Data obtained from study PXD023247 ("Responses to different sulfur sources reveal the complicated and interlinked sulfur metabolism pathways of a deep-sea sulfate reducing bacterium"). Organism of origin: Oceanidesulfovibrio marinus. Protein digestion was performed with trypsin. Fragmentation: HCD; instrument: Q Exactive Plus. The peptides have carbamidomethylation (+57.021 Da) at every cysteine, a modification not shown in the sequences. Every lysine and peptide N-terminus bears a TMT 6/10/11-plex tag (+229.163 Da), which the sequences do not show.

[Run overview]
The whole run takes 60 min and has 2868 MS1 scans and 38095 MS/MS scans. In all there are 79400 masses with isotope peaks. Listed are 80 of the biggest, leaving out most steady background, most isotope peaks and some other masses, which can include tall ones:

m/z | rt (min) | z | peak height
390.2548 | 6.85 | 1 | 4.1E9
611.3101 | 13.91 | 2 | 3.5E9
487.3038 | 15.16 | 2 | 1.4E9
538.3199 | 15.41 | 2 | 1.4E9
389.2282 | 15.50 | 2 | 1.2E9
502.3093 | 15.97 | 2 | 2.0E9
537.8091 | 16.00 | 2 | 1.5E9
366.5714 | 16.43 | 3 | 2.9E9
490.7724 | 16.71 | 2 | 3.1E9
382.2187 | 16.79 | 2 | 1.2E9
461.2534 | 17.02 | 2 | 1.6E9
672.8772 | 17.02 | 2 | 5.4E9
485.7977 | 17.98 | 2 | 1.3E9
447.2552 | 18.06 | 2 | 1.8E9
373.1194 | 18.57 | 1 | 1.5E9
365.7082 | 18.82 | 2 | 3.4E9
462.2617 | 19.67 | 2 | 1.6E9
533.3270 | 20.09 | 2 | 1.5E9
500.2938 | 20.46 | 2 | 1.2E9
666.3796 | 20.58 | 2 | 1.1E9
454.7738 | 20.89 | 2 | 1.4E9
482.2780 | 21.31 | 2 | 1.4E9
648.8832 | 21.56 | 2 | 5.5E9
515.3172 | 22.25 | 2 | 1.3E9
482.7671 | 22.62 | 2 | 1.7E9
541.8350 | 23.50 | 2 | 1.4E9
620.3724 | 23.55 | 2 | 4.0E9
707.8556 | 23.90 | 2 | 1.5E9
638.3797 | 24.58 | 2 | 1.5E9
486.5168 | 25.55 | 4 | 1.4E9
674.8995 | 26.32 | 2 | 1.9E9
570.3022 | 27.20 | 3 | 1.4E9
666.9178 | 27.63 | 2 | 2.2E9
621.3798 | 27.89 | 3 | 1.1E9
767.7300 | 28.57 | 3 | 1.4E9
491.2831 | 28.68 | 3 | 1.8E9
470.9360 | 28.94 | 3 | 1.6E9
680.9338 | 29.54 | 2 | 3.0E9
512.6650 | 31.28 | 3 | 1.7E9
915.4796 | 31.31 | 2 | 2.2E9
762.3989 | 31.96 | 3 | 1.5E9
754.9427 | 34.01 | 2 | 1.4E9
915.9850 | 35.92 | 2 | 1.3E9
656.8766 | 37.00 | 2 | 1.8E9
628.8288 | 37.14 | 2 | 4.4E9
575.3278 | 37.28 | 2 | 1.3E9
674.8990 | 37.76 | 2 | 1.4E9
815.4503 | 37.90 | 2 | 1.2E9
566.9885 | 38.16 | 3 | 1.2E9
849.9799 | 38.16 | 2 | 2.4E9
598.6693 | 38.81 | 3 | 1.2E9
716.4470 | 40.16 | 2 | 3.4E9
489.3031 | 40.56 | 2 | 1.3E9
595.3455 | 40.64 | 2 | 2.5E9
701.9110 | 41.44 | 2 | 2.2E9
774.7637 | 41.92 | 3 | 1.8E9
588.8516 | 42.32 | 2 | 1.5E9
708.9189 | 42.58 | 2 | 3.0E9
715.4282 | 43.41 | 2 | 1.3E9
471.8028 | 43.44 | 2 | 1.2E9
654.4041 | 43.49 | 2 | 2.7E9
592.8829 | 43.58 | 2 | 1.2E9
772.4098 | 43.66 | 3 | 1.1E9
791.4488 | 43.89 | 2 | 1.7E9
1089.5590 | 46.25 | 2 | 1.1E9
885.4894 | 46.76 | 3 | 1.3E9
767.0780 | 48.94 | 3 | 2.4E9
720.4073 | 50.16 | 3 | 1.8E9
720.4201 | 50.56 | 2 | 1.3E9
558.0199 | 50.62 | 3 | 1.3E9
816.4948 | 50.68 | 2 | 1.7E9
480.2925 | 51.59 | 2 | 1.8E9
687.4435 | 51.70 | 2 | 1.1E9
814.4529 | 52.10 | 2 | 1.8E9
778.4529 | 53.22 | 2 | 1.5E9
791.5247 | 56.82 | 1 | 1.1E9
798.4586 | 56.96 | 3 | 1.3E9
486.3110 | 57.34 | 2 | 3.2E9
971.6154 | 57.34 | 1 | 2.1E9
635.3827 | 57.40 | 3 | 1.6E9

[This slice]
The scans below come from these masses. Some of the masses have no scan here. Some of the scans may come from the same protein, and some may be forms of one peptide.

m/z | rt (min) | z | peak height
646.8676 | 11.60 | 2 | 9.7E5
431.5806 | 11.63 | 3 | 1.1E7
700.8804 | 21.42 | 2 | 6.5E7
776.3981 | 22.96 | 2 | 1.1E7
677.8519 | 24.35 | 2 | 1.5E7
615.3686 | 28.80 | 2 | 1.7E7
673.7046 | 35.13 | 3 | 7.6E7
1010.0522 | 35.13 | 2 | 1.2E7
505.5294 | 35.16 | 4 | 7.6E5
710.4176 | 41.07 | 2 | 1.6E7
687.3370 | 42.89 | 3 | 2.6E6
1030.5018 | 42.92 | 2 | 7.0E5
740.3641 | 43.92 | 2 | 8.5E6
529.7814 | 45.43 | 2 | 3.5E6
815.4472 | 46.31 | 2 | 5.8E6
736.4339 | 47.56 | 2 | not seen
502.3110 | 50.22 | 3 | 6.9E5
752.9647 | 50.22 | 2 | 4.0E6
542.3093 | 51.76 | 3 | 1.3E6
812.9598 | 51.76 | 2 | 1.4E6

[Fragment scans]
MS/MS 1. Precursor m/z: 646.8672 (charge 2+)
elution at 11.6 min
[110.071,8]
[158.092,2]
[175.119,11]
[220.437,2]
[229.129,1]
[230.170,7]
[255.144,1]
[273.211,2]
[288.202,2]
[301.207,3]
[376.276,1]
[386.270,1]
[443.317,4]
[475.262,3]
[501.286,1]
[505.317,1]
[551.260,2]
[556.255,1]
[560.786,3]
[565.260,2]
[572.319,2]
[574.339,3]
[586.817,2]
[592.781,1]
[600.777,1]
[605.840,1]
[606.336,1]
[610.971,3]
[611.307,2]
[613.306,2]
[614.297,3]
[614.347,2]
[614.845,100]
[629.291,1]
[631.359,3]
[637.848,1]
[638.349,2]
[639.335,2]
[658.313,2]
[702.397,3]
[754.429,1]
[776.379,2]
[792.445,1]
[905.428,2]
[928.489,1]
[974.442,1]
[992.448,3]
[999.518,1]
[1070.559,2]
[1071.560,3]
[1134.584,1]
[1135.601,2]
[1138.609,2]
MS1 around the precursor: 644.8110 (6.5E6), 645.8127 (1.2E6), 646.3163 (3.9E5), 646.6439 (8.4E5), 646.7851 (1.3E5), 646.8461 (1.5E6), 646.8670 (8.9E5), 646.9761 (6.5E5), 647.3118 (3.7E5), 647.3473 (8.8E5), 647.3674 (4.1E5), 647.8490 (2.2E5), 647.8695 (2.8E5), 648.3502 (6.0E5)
Labelled peaks:
y1: 175.119
imm H: 110.071
cleaved tag: 230.170
b1: 301.207
a1: 273.211
b4: 638.349
y1-NH3: 158.092
y2-NH3: 255.144
b3: 501.286
y7: 792.445
Assignment: AAEHLAQAPR
Reliability: fairly high, 90%
From: Glycosyltransferase family 4 protein (E8L03_13010, A0ABX6NJD7)

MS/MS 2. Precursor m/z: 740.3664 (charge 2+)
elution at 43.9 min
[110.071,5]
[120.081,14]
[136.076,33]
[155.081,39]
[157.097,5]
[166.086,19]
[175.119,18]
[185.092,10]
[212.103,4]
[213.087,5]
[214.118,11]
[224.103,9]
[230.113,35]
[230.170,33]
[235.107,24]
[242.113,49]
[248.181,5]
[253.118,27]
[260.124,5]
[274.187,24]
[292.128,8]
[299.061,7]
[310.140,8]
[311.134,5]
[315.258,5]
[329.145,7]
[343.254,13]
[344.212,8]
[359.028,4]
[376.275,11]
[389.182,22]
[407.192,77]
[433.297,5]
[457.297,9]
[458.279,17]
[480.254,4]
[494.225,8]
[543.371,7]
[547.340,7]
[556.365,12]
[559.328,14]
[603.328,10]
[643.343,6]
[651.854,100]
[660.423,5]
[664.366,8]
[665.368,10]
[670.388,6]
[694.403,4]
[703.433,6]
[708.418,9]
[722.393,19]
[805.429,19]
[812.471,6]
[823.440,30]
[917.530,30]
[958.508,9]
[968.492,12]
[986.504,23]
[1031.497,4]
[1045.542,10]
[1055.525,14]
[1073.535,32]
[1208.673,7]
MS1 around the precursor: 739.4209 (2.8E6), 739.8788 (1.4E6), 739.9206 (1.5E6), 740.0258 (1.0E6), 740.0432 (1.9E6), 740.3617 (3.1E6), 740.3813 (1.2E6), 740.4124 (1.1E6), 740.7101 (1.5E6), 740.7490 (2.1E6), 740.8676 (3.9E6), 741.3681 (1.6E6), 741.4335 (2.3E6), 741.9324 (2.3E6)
Labelled peaks:
y4: 407.192
internal SPG: 242.113
internal PG: 155.081
cleaved tag: 230.170
imm Y: 136.076
b7: 1073.535
b5: 823.440
y2: 253.118
y2-H2O: 235.107
b6: 986.504
y4-H2O: 389.182
y1: 166.086
b4: 722.393
b5-H2O: 805.429
b2: 458.279
b7-H2O: 1055.525
b3: 559.328
imm F: 120.081
b1: 343.254
b6-H2O: 968.492
a7: 1045.542
internal SP: 185.092
a6: 958.508
internal SPG-H2O: 224.103
y5: 494.225
y3: 310.140
y3-H2O: 292.128
internal SPGS: 329.145
a1: 315.258
internal SP-CO: 157.097
Assignment: IDTYTYSPGSF
Reliability: high, 99%
From: NAD(P)/FAD-dependent oxidoreductase (E8L03_11200, A0ABX6NGR4)

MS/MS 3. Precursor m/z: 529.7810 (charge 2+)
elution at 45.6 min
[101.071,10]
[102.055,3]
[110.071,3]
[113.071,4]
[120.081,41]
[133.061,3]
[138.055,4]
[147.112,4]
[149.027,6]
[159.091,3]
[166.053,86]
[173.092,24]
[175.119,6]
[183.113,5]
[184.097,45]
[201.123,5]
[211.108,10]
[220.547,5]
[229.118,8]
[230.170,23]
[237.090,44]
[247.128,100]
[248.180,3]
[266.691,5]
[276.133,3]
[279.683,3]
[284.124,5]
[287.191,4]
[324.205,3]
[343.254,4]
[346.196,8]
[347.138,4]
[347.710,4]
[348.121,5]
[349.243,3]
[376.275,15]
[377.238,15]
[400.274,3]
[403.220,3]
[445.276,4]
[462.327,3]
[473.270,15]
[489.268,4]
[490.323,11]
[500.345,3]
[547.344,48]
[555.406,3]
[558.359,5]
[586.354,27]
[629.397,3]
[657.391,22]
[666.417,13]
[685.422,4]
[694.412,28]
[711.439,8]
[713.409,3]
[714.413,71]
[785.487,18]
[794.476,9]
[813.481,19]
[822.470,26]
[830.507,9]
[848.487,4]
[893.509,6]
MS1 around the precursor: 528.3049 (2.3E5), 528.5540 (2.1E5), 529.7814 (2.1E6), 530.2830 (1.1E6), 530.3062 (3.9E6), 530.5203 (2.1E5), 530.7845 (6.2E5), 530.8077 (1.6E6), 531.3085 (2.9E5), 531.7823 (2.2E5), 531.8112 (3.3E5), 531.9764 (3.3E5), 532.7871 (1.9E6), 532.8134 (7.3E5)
Labelled peaks:
y1: 166.053
b3: 547.344
y2: 237.090
imm F: 120.081
b4: 694.412
b5: 822.470
y2-CH4SO: 173.092
cleaved tag: 230.170
b1: 377.238
a4: 666.417
b2: 490.323
imm Q: 101.071
a5: 794.476
b6: 893.509
y3-NH3: 348.121
y3-H2O: 347.138
a1: 349.243
y1-CH4SO: 102.055
a2: 462.327
Assignment: FIGFQAM[Oxidation]
Reliability: high, 99%
From: Threonine synthase (thrC, A0A6P1ZHD2)

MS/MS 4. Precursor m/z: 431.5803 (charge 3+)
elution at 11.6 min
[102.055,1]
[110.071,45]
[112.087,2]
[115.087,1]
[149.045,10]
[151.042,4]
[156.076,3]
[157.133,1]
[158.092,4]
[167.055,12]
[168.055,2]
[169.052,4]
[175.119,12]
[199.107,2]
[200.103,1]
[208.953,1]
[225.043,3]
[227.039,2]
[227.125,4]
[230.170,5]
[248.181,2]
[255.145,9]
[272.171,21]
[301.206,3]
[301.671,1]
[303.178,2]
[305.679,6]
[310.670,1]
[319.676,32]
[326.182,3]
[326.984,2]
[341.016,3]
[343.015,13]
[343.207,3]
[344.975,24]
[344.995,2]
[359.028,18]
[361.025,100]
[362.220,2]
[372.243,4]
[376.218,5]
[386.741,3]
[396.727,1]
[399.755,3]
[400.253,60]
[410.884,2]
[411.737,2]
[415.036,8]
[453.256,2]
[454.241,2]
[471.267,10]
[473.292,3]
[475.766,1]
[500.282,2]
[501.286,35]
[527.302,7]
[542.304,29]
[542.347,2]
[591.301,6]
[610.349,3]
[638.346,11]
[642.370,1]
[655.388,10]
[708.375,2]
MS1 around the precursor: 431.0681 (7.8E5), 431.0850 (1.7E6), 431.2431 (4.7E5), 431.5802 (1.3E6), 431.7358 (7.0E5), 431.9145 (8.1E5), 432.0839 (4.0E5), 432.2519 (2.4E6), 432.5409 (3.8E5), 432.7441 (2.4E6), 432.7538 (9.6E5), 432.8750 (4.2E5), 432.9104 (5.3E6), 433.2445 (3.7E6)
Same neutral mass as scan 1, at another charge and at about the same time. Shared peaks include that scan's b1, b3, b4 and y1.
Labelled peaks:
imm H: 110.071
b3: 501.286
b4++: 319.676
y5: 542.304
y2: 272.171
y1: 175.119
b4: 638.346
y4: 471.267
y6: 655.388
y2-NH3: 255.145
cleaved tag: 230.170
b5++: 376.218
b2: 372.243
y1-NH3: 158.092
y3: 343.207
y3-NH3: 326.182
a3: 473.292
a4: 610.349
b1: 301.206
y4-H2O: 453.256
b6++: 411.737
imm R-NH3: 112.087
y4-NH3: 454.241
internal AQ: 200.103
y7++: 396.727
b7++: 475.766
imm E: 102.055
b4-H2O++: 310.670
Assignment: AAEHLAQAPR
Reliability: high, 99%
From: Glycosyltransferase family 4 protein (E8L03_13010, A0ABX6NJD7)

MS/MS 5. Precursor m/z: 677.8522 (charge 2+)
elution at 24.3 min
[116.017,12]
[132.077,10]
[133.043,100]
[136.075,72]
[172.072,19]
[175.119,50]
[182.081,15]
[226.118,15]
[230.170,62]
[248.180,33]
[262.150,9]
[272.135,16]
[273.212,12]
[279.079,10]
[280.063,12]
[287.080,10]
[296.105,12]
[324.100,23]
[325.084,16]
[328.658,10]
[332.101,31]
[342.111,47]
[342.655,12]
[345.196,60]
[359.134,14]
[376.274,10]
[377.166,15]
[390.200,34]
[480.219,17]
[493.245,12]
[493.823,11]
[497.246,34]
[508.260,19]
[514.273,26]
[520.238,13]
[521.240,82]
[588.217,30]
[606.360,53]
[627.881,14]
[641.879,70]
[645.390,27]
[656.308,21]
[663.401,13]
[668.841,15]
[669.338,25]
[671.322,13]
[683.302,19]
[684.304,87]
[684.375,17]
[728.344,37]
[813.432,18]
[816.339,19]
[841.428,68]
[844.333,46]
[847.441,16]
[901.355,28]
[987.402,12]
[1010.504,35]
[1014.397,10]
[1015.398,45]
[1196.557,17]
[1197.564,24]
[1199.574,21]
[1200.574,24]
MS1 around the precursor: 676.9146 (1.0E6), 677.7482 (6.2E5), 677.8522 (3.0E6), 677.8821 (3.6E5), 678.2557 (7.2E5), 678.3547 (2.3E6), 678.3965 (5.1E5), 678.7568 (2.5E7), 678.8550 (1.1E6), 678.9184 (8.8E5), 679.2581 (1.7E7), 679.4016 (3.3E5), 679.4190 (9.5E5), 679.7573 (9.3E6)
Labelled peaks:
imm Y: 136.075
b5: 841.428
cleaved tag: 230.170
b1: 345.196
y1: 175.119
b4: 728.344
y8: 1010.504
y4-NH3: 497.246
y4: 514.273
precursor-NH3++: 669.338
b2: 508.260
a5: 813.432
y6: 684.375
y2-NH3: 272.135
y7: 847.441
precursor-H2O++: 668.841
b3: 671.322
Assignment: DYYGLPQNR
Reliability: high, 99%
From: Glycosyltransferase family 4 protein (E8L03_13010, A0ABX6NJD7)

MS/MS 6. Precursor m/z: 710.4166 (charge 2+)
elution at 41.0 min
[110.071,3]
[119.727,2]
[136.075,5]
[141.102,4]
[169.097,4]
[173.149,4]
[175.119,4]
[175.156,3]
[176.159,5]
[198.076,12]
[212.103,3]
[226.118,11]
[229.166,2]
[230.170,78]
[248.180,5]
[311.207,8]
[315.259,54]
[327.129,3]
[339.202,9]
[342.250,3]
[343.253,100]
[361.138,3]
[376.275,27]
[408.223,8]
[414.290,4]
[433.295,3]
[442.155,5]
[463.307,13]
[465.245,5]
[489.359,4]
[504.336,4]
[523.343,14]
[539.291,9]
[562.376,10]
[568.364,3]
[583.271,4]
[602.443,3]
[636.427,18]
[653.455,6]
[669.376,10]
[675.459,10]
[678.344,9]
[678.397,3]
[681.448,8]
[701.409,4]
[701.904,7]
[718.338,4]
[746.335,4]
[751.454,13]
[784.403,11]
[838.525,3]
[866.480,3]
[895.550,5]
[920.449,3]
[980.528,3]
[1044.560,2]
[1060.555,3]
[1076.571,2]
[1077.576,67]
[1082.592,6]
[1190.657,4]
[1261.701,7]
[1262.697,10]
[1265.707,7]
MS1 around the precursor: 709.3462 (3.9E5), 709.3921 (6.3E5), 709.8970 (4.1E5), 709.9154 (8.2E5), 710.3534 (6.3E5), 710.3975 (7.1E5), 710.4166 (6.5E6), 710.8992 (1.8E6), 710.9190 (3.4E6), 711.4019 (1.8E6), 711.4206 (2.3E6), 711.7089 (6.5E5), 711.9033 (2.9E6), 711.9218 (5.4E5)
Labelled peaks:
b1: 343.253
cleaved tag: 230.170
y7: 1077.576
a1: 315.259
y1: 376.275
y3: 636.427
y2: 523.343
y4: 751.454
b5: 784.403
b4: 669.376
y7++: 539.291
precursor-NH3++: 701.904
internal PNDD: 442.155
precursor-H2O++: 701.409
internal PN: 212.103
y5: 866.480
internal PND: 327.129
y6: 980.528
y7-NH3: 1060.555
b7: 1044.560
Assignment: IPNDDIFK
Reliability: high, 99%
From: Flagellar motor protein MotB (DQK91_02090, A0A6P1ZLT1)

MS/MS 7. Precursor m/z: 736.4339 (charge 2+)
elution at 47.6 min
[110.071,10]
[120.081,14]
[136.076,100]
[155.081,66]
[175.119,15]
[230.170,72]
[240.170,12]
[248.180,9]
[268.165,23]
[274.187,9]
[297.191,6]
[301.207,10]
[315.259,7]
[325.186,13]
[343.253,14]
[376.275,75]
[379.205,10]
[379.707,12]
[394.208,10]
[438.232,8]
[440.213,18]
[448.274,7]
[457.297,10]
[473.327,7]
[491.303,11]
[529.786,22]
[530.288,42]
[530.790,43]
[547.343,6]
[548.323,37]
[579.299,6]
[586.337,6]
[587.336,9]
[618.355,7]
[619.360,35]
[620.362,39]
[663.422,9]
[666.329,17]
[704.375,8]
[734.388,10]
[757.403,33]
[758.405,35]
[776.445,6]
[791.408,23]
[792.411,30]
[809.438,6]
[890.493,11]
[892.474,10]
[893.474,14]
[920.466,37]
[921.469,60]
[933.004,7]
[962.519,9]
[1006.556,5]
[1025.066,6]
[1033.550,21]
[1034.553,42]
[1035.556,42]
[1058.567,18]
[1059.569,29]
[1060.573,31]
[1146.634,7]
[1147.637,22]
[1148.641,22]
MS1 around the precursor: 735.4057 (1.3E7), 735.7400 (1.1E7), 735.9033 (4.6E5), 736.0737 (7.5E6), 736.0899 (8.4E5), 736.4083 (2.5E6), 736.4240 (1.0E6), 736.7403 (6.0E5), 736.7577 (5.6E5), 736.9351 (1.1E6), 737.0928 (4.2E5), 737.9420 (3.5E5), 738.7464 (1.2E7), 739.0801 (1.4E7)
Labelled peaks:
y1: 376.275
cleaved tag: 230.170
imm F: 120.081
b1: 301.207
y4: 663.422
b2: 448.274
b3: 547.343
b5: 809.438
Assignment: AFVFDSLSK
Reliability: low, 45%
From: Glycosyltransferase family 4 protein (E8L03_13010, A0ABX6NJD7), if the peptide is right

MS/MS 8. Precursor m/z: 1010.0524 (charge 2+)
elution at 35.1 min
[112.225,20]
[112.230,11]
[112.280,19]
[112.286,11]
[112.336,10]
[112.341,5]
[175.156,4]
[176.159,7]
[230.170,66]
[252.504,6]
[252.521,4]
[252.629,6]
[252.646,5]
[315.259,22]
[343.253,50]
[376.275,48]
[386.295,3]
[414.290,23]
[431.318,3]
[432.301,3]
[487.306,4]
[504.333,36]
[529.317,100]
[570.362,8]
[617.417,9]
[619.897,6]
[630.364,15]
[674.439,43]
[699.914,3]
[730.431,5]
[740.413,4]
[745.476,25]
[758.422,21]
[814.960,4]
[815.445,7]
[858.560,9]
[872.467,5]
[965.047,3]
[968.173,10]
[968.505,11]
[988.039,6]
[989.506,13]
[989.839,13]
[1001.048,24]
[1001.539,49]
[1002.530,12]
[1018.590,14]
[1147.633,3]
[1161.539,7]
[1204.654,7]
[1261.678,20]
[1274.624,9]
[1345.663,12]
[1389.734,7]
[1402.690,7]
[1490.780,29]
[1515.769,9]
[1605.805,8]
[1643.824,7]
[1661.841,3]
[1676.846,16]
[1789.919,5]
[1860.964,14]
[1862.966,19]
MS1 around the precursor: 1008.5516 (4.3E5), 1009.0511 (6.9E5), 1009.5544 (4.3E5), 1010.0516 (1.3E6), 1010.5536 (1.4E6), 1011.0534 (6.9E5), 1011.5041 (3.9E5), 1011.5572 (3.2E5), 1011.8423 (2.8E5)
Labelled peaks:
b3: 529.317
cleaved tag: 230.170
b1: 343.253
precursor-NH3++: 1001.539
y1: 376.275
y4: 674.439
y2: 504.333
y12: 1490.780
y5: 745.476
precursor-H2O++: 1001.048
b2: 414.290
a1: 315.259
b5: 758.422
y10: 1261.678
y14: 1676.846
b4: 630.364
y7: 1018.590
b11: 1345.663
b10: 1274.624
y6: 858.560
y3: 617.417
b13: 1515.769
y13: 1605.805
b6: 815.445
b9: 1161.539
b14: 1643.824
y9: 1204.654
b12: 1402.690
y11: 1389.734
a5: 730.431
b7: 872.467
y2-NH3: 487.306
b5-H2O: 740.413
y8: 1147.633
a2: 386.295
Assignment: IADTQGGECLAGLQK
Reliability: high, 99%
From: Threonine synthase (thrC, A0A6P1ZHD2)

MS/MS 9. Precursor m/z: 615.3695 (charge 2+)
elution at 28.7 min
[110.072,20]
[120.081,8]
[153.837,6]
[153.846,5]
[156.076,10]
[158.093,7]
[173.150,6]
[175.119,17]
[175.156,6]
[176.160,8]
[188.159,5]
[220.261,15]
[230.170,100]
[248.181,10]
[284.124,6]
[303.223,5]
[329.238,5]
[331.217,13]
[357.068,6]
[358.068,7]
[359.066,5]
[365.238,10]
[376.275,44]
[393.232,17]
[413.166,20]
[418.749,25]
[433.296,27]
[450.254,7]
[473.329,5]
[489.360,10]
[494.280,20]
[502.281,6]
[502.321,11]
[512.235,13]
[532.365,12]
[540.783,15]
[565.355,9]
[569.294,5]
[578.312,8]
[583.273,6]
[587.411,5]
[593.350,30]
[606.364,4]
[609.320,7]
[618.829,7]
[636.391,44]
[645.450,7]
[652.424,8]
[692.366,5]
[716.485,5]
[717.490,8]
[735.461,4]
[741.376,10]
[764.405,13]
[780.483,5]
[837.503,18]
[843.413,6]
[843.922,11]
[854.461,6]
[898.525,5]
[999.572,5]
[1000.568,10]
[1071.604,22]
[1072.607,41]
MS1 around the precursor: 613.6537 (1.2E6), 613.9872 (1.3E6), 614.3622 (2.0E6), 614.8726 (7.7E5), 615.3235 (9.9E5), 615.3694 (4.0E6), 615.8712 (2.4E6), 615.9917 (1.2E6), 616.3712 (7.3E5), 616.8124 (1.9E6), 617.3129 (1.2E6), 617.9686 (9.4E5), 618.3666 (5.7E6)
Labelled peaks:
cleaved tag: 230.170
y1: 376.275
y6: 837.503
b1: 393.232
a1: 365.238
y2: 489.360
b5: 741.376
b4: 578.312
y3: 652.424
b2: 450.254
b6: 854.461
y5: 780.483
precursor-H2O++: 606.364
Assignment: YGGAYLK
Reliability: high, 98%
From: NAD(P)/FAD-dependent oxidoreductase (E8L03_11200, A0ABX6NGR4)

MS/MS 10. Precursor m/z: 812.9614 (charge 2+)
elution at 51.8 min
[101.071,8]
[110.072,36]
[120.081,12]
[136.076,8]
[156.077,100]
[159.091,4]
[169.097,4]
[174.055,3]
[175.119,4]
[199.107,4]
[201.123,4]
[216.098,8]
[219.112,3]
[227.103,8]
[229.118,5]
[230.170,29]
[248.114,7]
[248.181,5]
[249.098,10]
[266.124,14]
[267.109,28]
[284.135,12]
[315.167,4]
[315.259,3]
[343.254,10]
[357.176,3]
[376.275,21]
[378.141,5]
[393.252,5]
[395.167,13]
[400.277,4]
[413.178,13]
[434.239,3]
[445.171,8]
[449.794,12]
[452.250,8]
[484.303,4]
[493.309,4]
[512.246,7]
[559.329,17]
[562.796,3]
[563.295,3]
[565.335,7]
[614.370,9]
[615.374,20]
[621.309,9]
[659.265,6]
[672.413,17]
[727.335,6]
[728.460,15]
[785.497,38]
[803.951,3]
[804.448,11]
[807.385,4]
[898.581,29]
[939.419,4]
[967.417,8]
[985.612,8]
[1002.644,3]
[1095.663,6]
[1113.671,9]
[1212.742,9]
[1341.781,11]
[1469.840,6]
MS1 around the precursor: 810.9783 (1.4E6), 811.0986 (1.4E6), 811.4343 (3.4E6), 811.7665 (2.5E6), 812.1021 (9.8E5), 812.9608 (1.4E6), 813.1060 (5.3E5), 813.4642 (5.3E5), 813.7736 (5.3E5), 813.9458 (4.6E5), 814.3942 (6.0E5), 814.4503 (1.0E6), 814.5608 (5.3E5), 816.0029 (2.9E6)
Labelled peaks:
y1: 156.077
b5: 785.497
imm H: 110.072
b6: 898.581
cleaved tag: 230.170
y2-NH3: 267.109
b3: 559.329
b4: 672.413
y2-H2O: 266.124
y3: 413.178
y3-H2O: 395.167
y2: 284.135
precursor-NH3++: 804.448
b10: 1341.781
b1: 343.254
b9: 1212.742
b8: 1113.671
imm Q: 101.071
b7: 985.612
internal SQ: 216.098
y4: 512.246
b11: 1469.840
y6: 727.335
b8-H2O: 1095.663
internal DL: 229.118
internal IS: 201.123
internal SQV: 315.167
a1: 315.259
internal QVE: 357.176
precursor-H2O++: 803.951
Assignment: LTDLLISQVEQH
Reliability: high, 99%
From: NAD(P)/FAD-dependent oxidoreductase (E8L03_11200, A0ABX6NGR4)

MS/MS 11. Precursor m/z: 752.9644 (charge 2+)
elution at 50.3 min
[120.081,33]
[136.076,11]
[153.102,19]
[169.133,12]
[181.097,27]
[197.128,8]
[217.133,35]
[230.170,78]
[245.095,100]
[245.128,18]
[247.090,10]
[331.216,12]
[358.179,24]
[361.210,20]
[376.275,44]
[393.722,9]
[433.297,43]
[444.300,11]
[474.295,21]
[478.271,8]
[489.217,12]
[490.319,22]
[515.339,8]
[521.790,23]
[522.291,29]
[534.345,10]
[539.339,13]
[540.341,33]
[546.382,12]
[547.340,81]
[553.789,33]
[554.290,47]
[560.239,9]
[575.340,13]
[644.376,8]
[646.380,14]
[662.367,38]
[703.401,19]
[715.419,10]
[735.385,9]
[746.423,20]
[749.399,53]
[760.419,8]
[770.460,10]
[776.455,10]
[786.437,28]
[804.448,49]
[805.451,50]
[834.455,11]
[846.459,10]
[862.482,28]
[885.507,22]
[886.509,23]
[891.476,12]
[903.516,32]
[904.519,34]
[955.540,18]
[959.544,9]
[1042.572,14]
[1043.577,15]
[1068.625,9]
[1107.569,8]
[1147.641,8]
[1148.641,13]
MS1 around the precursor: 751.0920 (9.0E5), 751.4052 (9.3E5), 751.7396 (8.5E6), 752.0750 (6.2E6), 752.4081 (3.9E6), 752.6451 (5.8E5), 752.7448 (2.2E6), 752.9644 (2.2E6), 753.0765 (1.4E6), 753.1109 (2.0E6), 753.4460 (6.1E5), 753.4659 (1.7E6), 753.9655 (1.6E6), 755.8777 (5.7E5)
Labelled peaks:
cleaved tag: 230.170
y1: 376.275
y2: 433.297
y3: 546.382
b1: 331.216
b2: 444.300
b5: 715.419
b6: 846.459
b7: 959.544
b4: 644.376
b3: 515.339
Assignment: TLAEAMLLGK
Reliability: fairly high, 90%
From: Glycosyltransferase family 4 protein (E8L03_13010, A0ABX6NJD7)

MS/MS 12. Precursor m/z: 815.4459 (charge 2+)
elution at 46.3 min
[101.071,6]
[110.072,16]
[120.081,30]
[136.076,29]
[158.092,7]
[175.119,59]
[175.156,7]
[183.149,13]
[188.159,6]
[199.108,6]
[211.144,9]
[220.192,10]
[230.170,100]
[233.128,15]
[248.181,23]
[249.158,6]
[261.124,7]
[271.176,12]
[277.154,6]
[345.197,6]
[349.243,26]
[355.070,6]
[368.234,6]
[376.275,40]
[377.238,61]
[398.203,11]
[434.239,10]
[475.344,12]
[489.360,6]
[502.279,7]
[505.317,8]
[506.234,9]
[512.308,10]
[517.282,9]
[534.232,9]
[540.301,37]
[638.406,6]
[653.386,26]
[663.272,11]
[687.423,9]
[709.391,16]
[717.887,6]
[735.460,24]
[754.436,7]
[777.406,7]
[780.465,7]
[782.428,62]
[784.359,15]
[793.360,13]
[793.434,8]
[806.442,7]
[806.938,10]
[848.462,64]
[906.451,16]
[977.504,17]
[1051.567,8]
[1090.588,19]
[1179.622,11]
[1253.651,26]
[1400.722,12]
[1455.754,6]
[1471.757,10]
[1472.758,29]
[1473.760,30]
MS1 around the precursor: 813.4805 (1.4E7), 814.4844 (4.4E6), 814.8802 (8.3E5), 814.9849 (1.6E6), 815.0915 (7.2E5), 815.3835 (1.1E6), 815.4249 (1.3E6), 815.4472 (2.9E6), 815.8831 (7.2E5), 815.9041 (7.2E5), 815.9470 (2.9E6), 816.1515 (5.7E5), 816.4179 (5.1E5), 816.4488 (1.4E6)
Labelled peaks:
cleaved tag: 230.170
y7: 848.462
b4: 782.428
b1: 377.238
y1: 175.119
b2: 540.301
imm F: 120.081
imm Y: 136.076
a1: 349.243
y10: 1253.651
b3: 653.386
y9: 1090.588
y8: 977.504
y2-NH3: 271.176
internal PTAQ: 398.203
b8: 1179.622
y3-NH3: 434.239
precursor-NH3++: 806.938
a2: 512.308
b7: 1051.567
a4: 754.436
y1-NH3: 158.092
precursor-H2O++: 806.442
internal PT: 199.108
internal YL-CO: 249.158
imm Q: 101.071
internal YL: 277.154
Assignment: FYLEPTAQYLR
Reliability: high, 99%
From: NAD(P)/FAD-dependent oxidoreductase (E8L03_11200, A0ABX6NGR4)

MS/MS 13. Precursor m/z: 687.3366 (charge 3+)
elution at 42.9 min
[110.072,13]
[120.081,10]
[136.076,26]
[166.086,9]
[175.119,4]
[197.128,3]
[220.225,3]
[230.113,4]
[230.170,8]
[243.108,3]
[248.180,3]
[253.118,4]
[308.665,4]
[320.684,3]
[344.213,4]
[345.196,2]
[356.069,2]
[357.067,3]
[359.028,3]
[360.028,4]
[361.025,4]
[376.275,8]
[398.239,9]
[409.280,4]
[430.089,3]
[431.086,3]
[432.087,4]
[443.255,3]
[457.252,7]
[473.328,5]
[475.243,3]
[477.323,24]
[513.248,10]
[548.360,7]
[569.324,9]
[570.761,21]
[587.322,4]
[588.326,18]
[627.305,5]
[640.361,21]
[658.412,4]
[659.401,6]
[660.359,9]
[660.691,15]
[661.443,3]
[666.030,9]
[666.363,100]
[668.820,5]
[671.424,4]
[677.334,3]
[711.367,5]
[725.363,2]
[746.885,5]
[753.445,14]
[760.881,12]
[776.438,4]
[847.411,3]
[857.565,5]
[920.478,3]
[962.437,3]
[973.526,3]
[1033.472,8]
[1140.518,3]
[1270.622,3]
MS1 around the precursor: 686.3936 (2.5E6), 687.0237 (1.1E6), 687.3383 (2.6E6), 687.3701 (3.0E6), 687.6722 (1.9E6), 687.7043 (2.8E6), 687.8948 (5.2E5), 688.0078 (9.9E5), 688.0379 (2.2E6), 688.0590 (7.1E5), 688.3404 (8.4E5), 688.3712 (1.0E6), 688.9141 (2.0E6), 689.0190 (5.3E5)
Labelled peaks:
imm Y: 136.076
b5: 640.361
b6: 753.445
imm F: 120.081
y1: 166.086
b4: 569.324
cleaved tag: 230.170
b1: 344.213
y2: 253.118
b8: 973.526
Assignment: NPAGAIYGYNQTVDNSF
Reliability: fairly high, 90%
From: NAD(P)/FAD-dependent oxidoreductase (E8L03_11200, A0ABX6NGR4)

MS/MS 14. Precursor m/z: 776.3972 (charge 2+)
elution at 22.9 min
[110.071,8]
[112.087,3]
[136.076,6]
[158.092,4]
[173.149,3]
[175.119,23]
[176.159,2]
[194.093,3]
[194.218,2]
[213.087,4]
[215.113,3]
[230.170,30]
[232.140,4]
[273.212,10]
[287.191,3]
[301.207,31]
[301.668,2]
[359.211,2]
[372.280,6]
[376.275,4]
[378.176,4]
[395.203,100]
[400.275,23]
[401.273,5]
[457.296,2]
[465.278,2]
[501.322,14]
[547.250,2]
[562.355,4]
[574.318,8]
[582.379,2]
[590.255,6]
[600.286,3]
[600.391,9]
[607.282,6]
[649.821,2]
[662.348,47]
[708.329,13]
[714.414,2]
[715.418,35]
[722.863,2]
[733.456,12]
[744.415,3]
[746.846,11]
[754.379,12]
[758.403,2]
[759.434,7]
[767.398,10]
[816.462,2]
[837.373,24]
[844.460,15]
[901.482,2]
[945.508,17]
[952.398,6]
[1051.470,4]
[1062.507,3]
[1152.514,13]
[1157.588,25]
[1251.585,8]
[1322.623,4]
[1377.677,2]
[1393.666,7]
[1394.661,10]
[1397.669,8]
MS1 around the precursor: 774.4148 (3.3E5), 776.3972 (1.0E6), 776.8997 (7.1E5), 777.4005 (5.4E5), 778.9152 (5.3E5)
Labelled peaks:
y3: 395.203
b5: 715.418
b1: 301.207
cleaved tag: 230.170
b9: 1157.588
y7: 837.373
y1: 175.119
b2: 400.275
b7: 945.508
b6: 844.460
b3: 501.322
y10: 1152.514
y6: 708.329
a1: 273.212
b4: 600.391
y11: 1251.585
y5-NH3: 590.255
y8: 952.398
a2: 372.280
y5: 607.282
imm Y: 136.076
internal PD: 213.087
y3-NH3: 378.176
y1-NH3: 158.092
y2: 232.140
y9: 1051.470
imm R-NH3: 112.087
y2-NH3: 215.113
b11: 1377.677
b4-H2O: 582.379
a6: 816.462
Assignment: AVTVDETPDYGR
Reliability: high, 99%
From: Glycosyltransferase family 4 protein (E8L03_13010, A0ABX6NJD7)

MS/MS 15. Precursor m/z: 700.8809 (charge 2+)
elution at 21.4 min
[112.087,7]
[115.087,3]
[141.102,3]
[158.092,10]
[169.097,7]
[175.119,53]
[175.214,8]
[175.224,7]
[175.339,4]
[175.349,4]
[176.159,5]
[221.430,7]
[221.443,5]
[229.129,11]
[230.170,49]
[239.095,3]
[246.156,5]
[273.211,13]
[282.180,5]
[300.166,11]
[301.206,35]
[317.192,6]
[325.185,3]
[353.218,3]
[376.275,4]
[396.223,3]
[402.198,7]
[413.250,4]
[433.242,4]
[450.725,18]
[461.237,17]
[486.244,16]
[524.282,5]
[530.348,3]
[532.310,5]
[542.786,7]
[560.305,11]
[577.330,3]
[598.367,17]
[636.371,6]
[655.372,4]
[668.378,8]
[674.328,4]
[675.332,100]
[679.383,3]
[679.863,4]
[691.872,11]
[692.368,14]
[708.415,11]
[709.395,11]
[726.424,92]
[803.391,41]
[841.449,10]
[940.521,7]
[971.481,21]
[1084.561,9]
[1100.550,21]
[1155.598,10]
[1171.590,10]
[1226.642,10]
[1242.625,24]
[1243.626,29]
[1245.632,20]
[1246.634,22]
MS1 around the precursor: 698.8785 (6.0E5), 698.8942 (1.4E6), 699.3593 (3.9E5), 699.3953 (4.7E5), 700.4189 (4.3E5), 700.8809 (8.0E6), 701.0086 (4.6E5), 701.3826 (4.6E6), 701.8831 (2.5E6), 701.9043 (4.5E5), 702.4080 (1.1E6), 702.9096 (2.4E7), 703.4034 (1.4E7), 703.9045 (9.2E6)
Labelled peaks:
b4: 675.332
y7: 726.424
y1: 175.119
cleaved tag: 230.170
b5: 803.391
b1: 301.206
y10: 1100.550
b7: 971.481
y6: 598.367
b2: 461.237
precursor-NH3++: 692.368
a1: 273.211
y7-NH3: 709.395
y3-NH3: 300.166
precursor-H2O++: 691.872
y2-NH3: 229.129
b3: 560.305
y8: 841.449
b9: 1155.598
y1-NH3: 158.092
b10: 1226.642
b8: 1084.561
internal PA: 169.097
y9: 940.521
imm R-NH3: 112.087
y3: 317.192
a3: 532.310
y2: 246.156
internal PAL: 282.180
a2: 433.242
y4-NH3: 413.250
internal PA-CO: 141.102
internal PALA: 353.218
Assignment: ACVDQPALAAR
Reliability: high, 99%
From: Glycosyltransferase family 4 protein (E8L03_13010, A0ABX6NJD7)

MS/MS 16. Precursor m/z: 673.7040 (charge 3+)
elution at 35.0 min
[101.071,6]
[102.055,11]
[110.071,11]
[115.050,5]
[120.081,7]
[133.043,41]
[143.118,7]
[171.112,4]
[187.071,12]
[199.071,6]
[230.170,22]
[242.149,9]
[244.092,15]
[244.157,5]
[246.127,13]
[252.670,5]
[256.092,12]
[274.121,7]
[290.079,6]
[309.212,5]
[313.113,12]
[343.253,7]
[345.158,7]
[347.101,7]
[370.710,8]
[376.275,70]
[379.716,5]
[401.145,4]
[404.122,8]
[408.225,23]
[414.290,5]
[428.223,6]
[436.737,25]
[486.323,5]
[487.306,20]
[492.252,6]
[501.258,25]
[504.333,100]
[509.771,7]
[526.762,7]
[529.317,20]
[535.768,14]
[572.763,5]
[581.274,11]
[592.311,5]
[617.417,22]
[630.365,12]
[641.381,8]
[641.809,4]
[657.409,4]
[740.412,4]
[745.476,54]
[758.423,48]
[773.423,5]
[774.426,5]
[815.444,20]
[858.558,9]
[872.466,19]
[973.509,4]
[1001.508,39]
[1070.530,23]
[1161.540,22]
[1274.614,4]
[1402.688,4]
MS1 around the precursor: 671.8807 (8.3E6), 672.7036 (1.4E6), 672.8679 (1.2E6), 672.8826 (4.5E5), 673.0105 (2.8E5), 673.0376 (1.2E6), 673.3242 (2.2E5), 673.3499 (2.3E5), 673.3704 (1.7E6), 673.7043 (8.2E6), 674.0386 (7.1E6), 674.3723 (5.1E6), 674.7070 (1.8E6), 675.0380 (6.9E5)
The same neutral mass as scan 8, at another charge and at about the same time. Recurring here: that scan's b9, b10, b12, y1, y2, y3, y5 and y6.
Labelled peaks:
y2: 504.333
y1: 376.275
y5: 745.476
b5: 758.423
imm C(cam): 133.043
b8: 1001.508
y3: 617.417
cleaved tag: 230.170
b9: 1161.540
b3: 529.317
b6: 815.444
y2-NH3: 487.306
b7: 872.466
internal GGE: 244.092
internal CL-CO: 246.127
b4: 630.365
internal AD: 187.071
imm E: 102.055
y6: 858.558
internal LQ: 242.149
internal GGEC: 404.122
b1: 343.253
internal GEC: 347.101
internal CLA: 345.158
internal CL: 274.121
internal GL-CO: 143.118
imm Q: 101.071
internal EC: 290.079
y2++: 252.670
y2-H2O: 486.323
b2: 414.290
y3++: 309.212
y2-NH3++: 244.157
internal GG: 115.050
b5-H2O: 740.412
b12: 1402.688
a8: 973.509
b10: 1274.614
internal GL: 171.112
y4-NH3: 657.409
Assignment: IADTQGGECLAGLQK
Reliability: high, 99%
From: Threonine synthase (thrC, A0A6P1ZHD2)

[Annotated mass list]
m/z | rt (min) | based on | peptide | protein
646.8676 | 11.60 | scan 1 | AAEHLAQAPR | Glycosyltransferase family 4 protein (A0ABX6NJD7)
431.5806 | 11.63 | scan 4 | AAEHLAQAPR | Glycosyltransferase family 4 protein (A0ABX6NJD7)
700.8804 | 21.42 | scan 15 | ACVDQPALAAR | Glycosyltransferase family 4 protein (A0ABX6NJD7)
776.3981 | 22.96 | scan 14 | AVTVDETPDYGR | Glycosyltransferase family 4 protein (A0ABX6NJD7)
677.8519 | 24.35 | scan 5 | DYYGLPQNR | Glycosyltransferase family 4 protein (A0ABX6NJD7)
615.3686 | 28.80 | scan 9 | YGGAYLK | NAD(P)/FAD-dependent oxidoreductase (A0ABX6NGR4)
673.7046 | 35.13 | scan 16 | IADTQGGECLAGLQK | thrC
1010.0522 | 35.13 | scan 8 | IADTQGGECLAGLQK | thrC
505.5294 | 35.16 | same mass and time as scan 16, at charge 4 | IADTQGGECLAGLQK | thrC
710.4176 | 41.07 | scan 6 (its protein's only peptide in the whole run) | IPNDDIFK | Flagellar motor protein MotB (A0A6P1ZLT1) (rests on one peptide)
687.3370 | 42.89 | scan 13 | NPAGAIYGYNQTVDNSF | NAD(P)/FAD-dependent oxidoreductase (A0ABX6NGR4)
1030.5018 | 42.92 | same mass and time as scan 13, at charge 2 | NPAGAIYGYNQTVDNSF | NAD(P)/FAD-dependent oxidoreductase (A0ABX6NGR4)
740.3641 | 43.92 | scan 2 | IDTYTYSPGSF | NAD(P)/FAD-dependent oxidoreductase (A0ABX6NGR4)
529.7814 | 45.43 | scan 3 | FIGFQAM[Oxidation] | thrC
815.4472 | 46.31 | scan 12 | FYLEPTAQYLR | NAD(P)/FAD-dependent oxidoreductase (A0ABX6NGR4)
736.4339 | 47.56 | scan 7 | AFVFDSLSK (only a guess) | Glycosyltransferase family 4 protein (A0ABX6NJD7), if the peptide is right
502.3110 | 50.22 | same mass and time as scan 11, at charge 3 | TLAEAMLLGK | Glycosyltransferase family 4 protein (A0ABX6NJD7)
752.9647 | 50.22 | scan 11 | TLAEAMLLGK | Glycosyltransferase family 4 protein (A0ABX6NJD7)
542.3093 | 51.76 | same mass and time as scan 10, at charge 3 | LTDLLISQVEQH | NAD(P)/FAD-dependent oxidoreductase (A0ABX6NGR4)
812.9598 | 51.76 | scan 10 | LTDLLISQVEQH | NAD(P)/FAD-dependent oxidoreductase (A0ABX6NGR4)

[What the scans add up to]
- Scans 1, 4, 5, 11, 14 and 15: 5 peptides of Glycosyltransferase family 4 protein (E8L03_13010, A0ABX6NJD7). These scans cover residues 275-284, 364-384, 483-492 and 548-558 of its 590 residues. Scan 7 may belong here too.
- Scans 2, 9, 10, 12 and 13: 5 peptides of NAD(P)/FAD-dependent oxidoreductase (E8L03_11200, A0ABX6NGR4). These scans cover residues 258-275, 355-365, 462-473 and 499-515 of its 563 residues.
- Scans 3, 8 and 16: 2 peptides of Threonine synthase (thrC, A0A6P1ZHD2). These scans cover residues 370-384 and 408-414 of its 471 residues.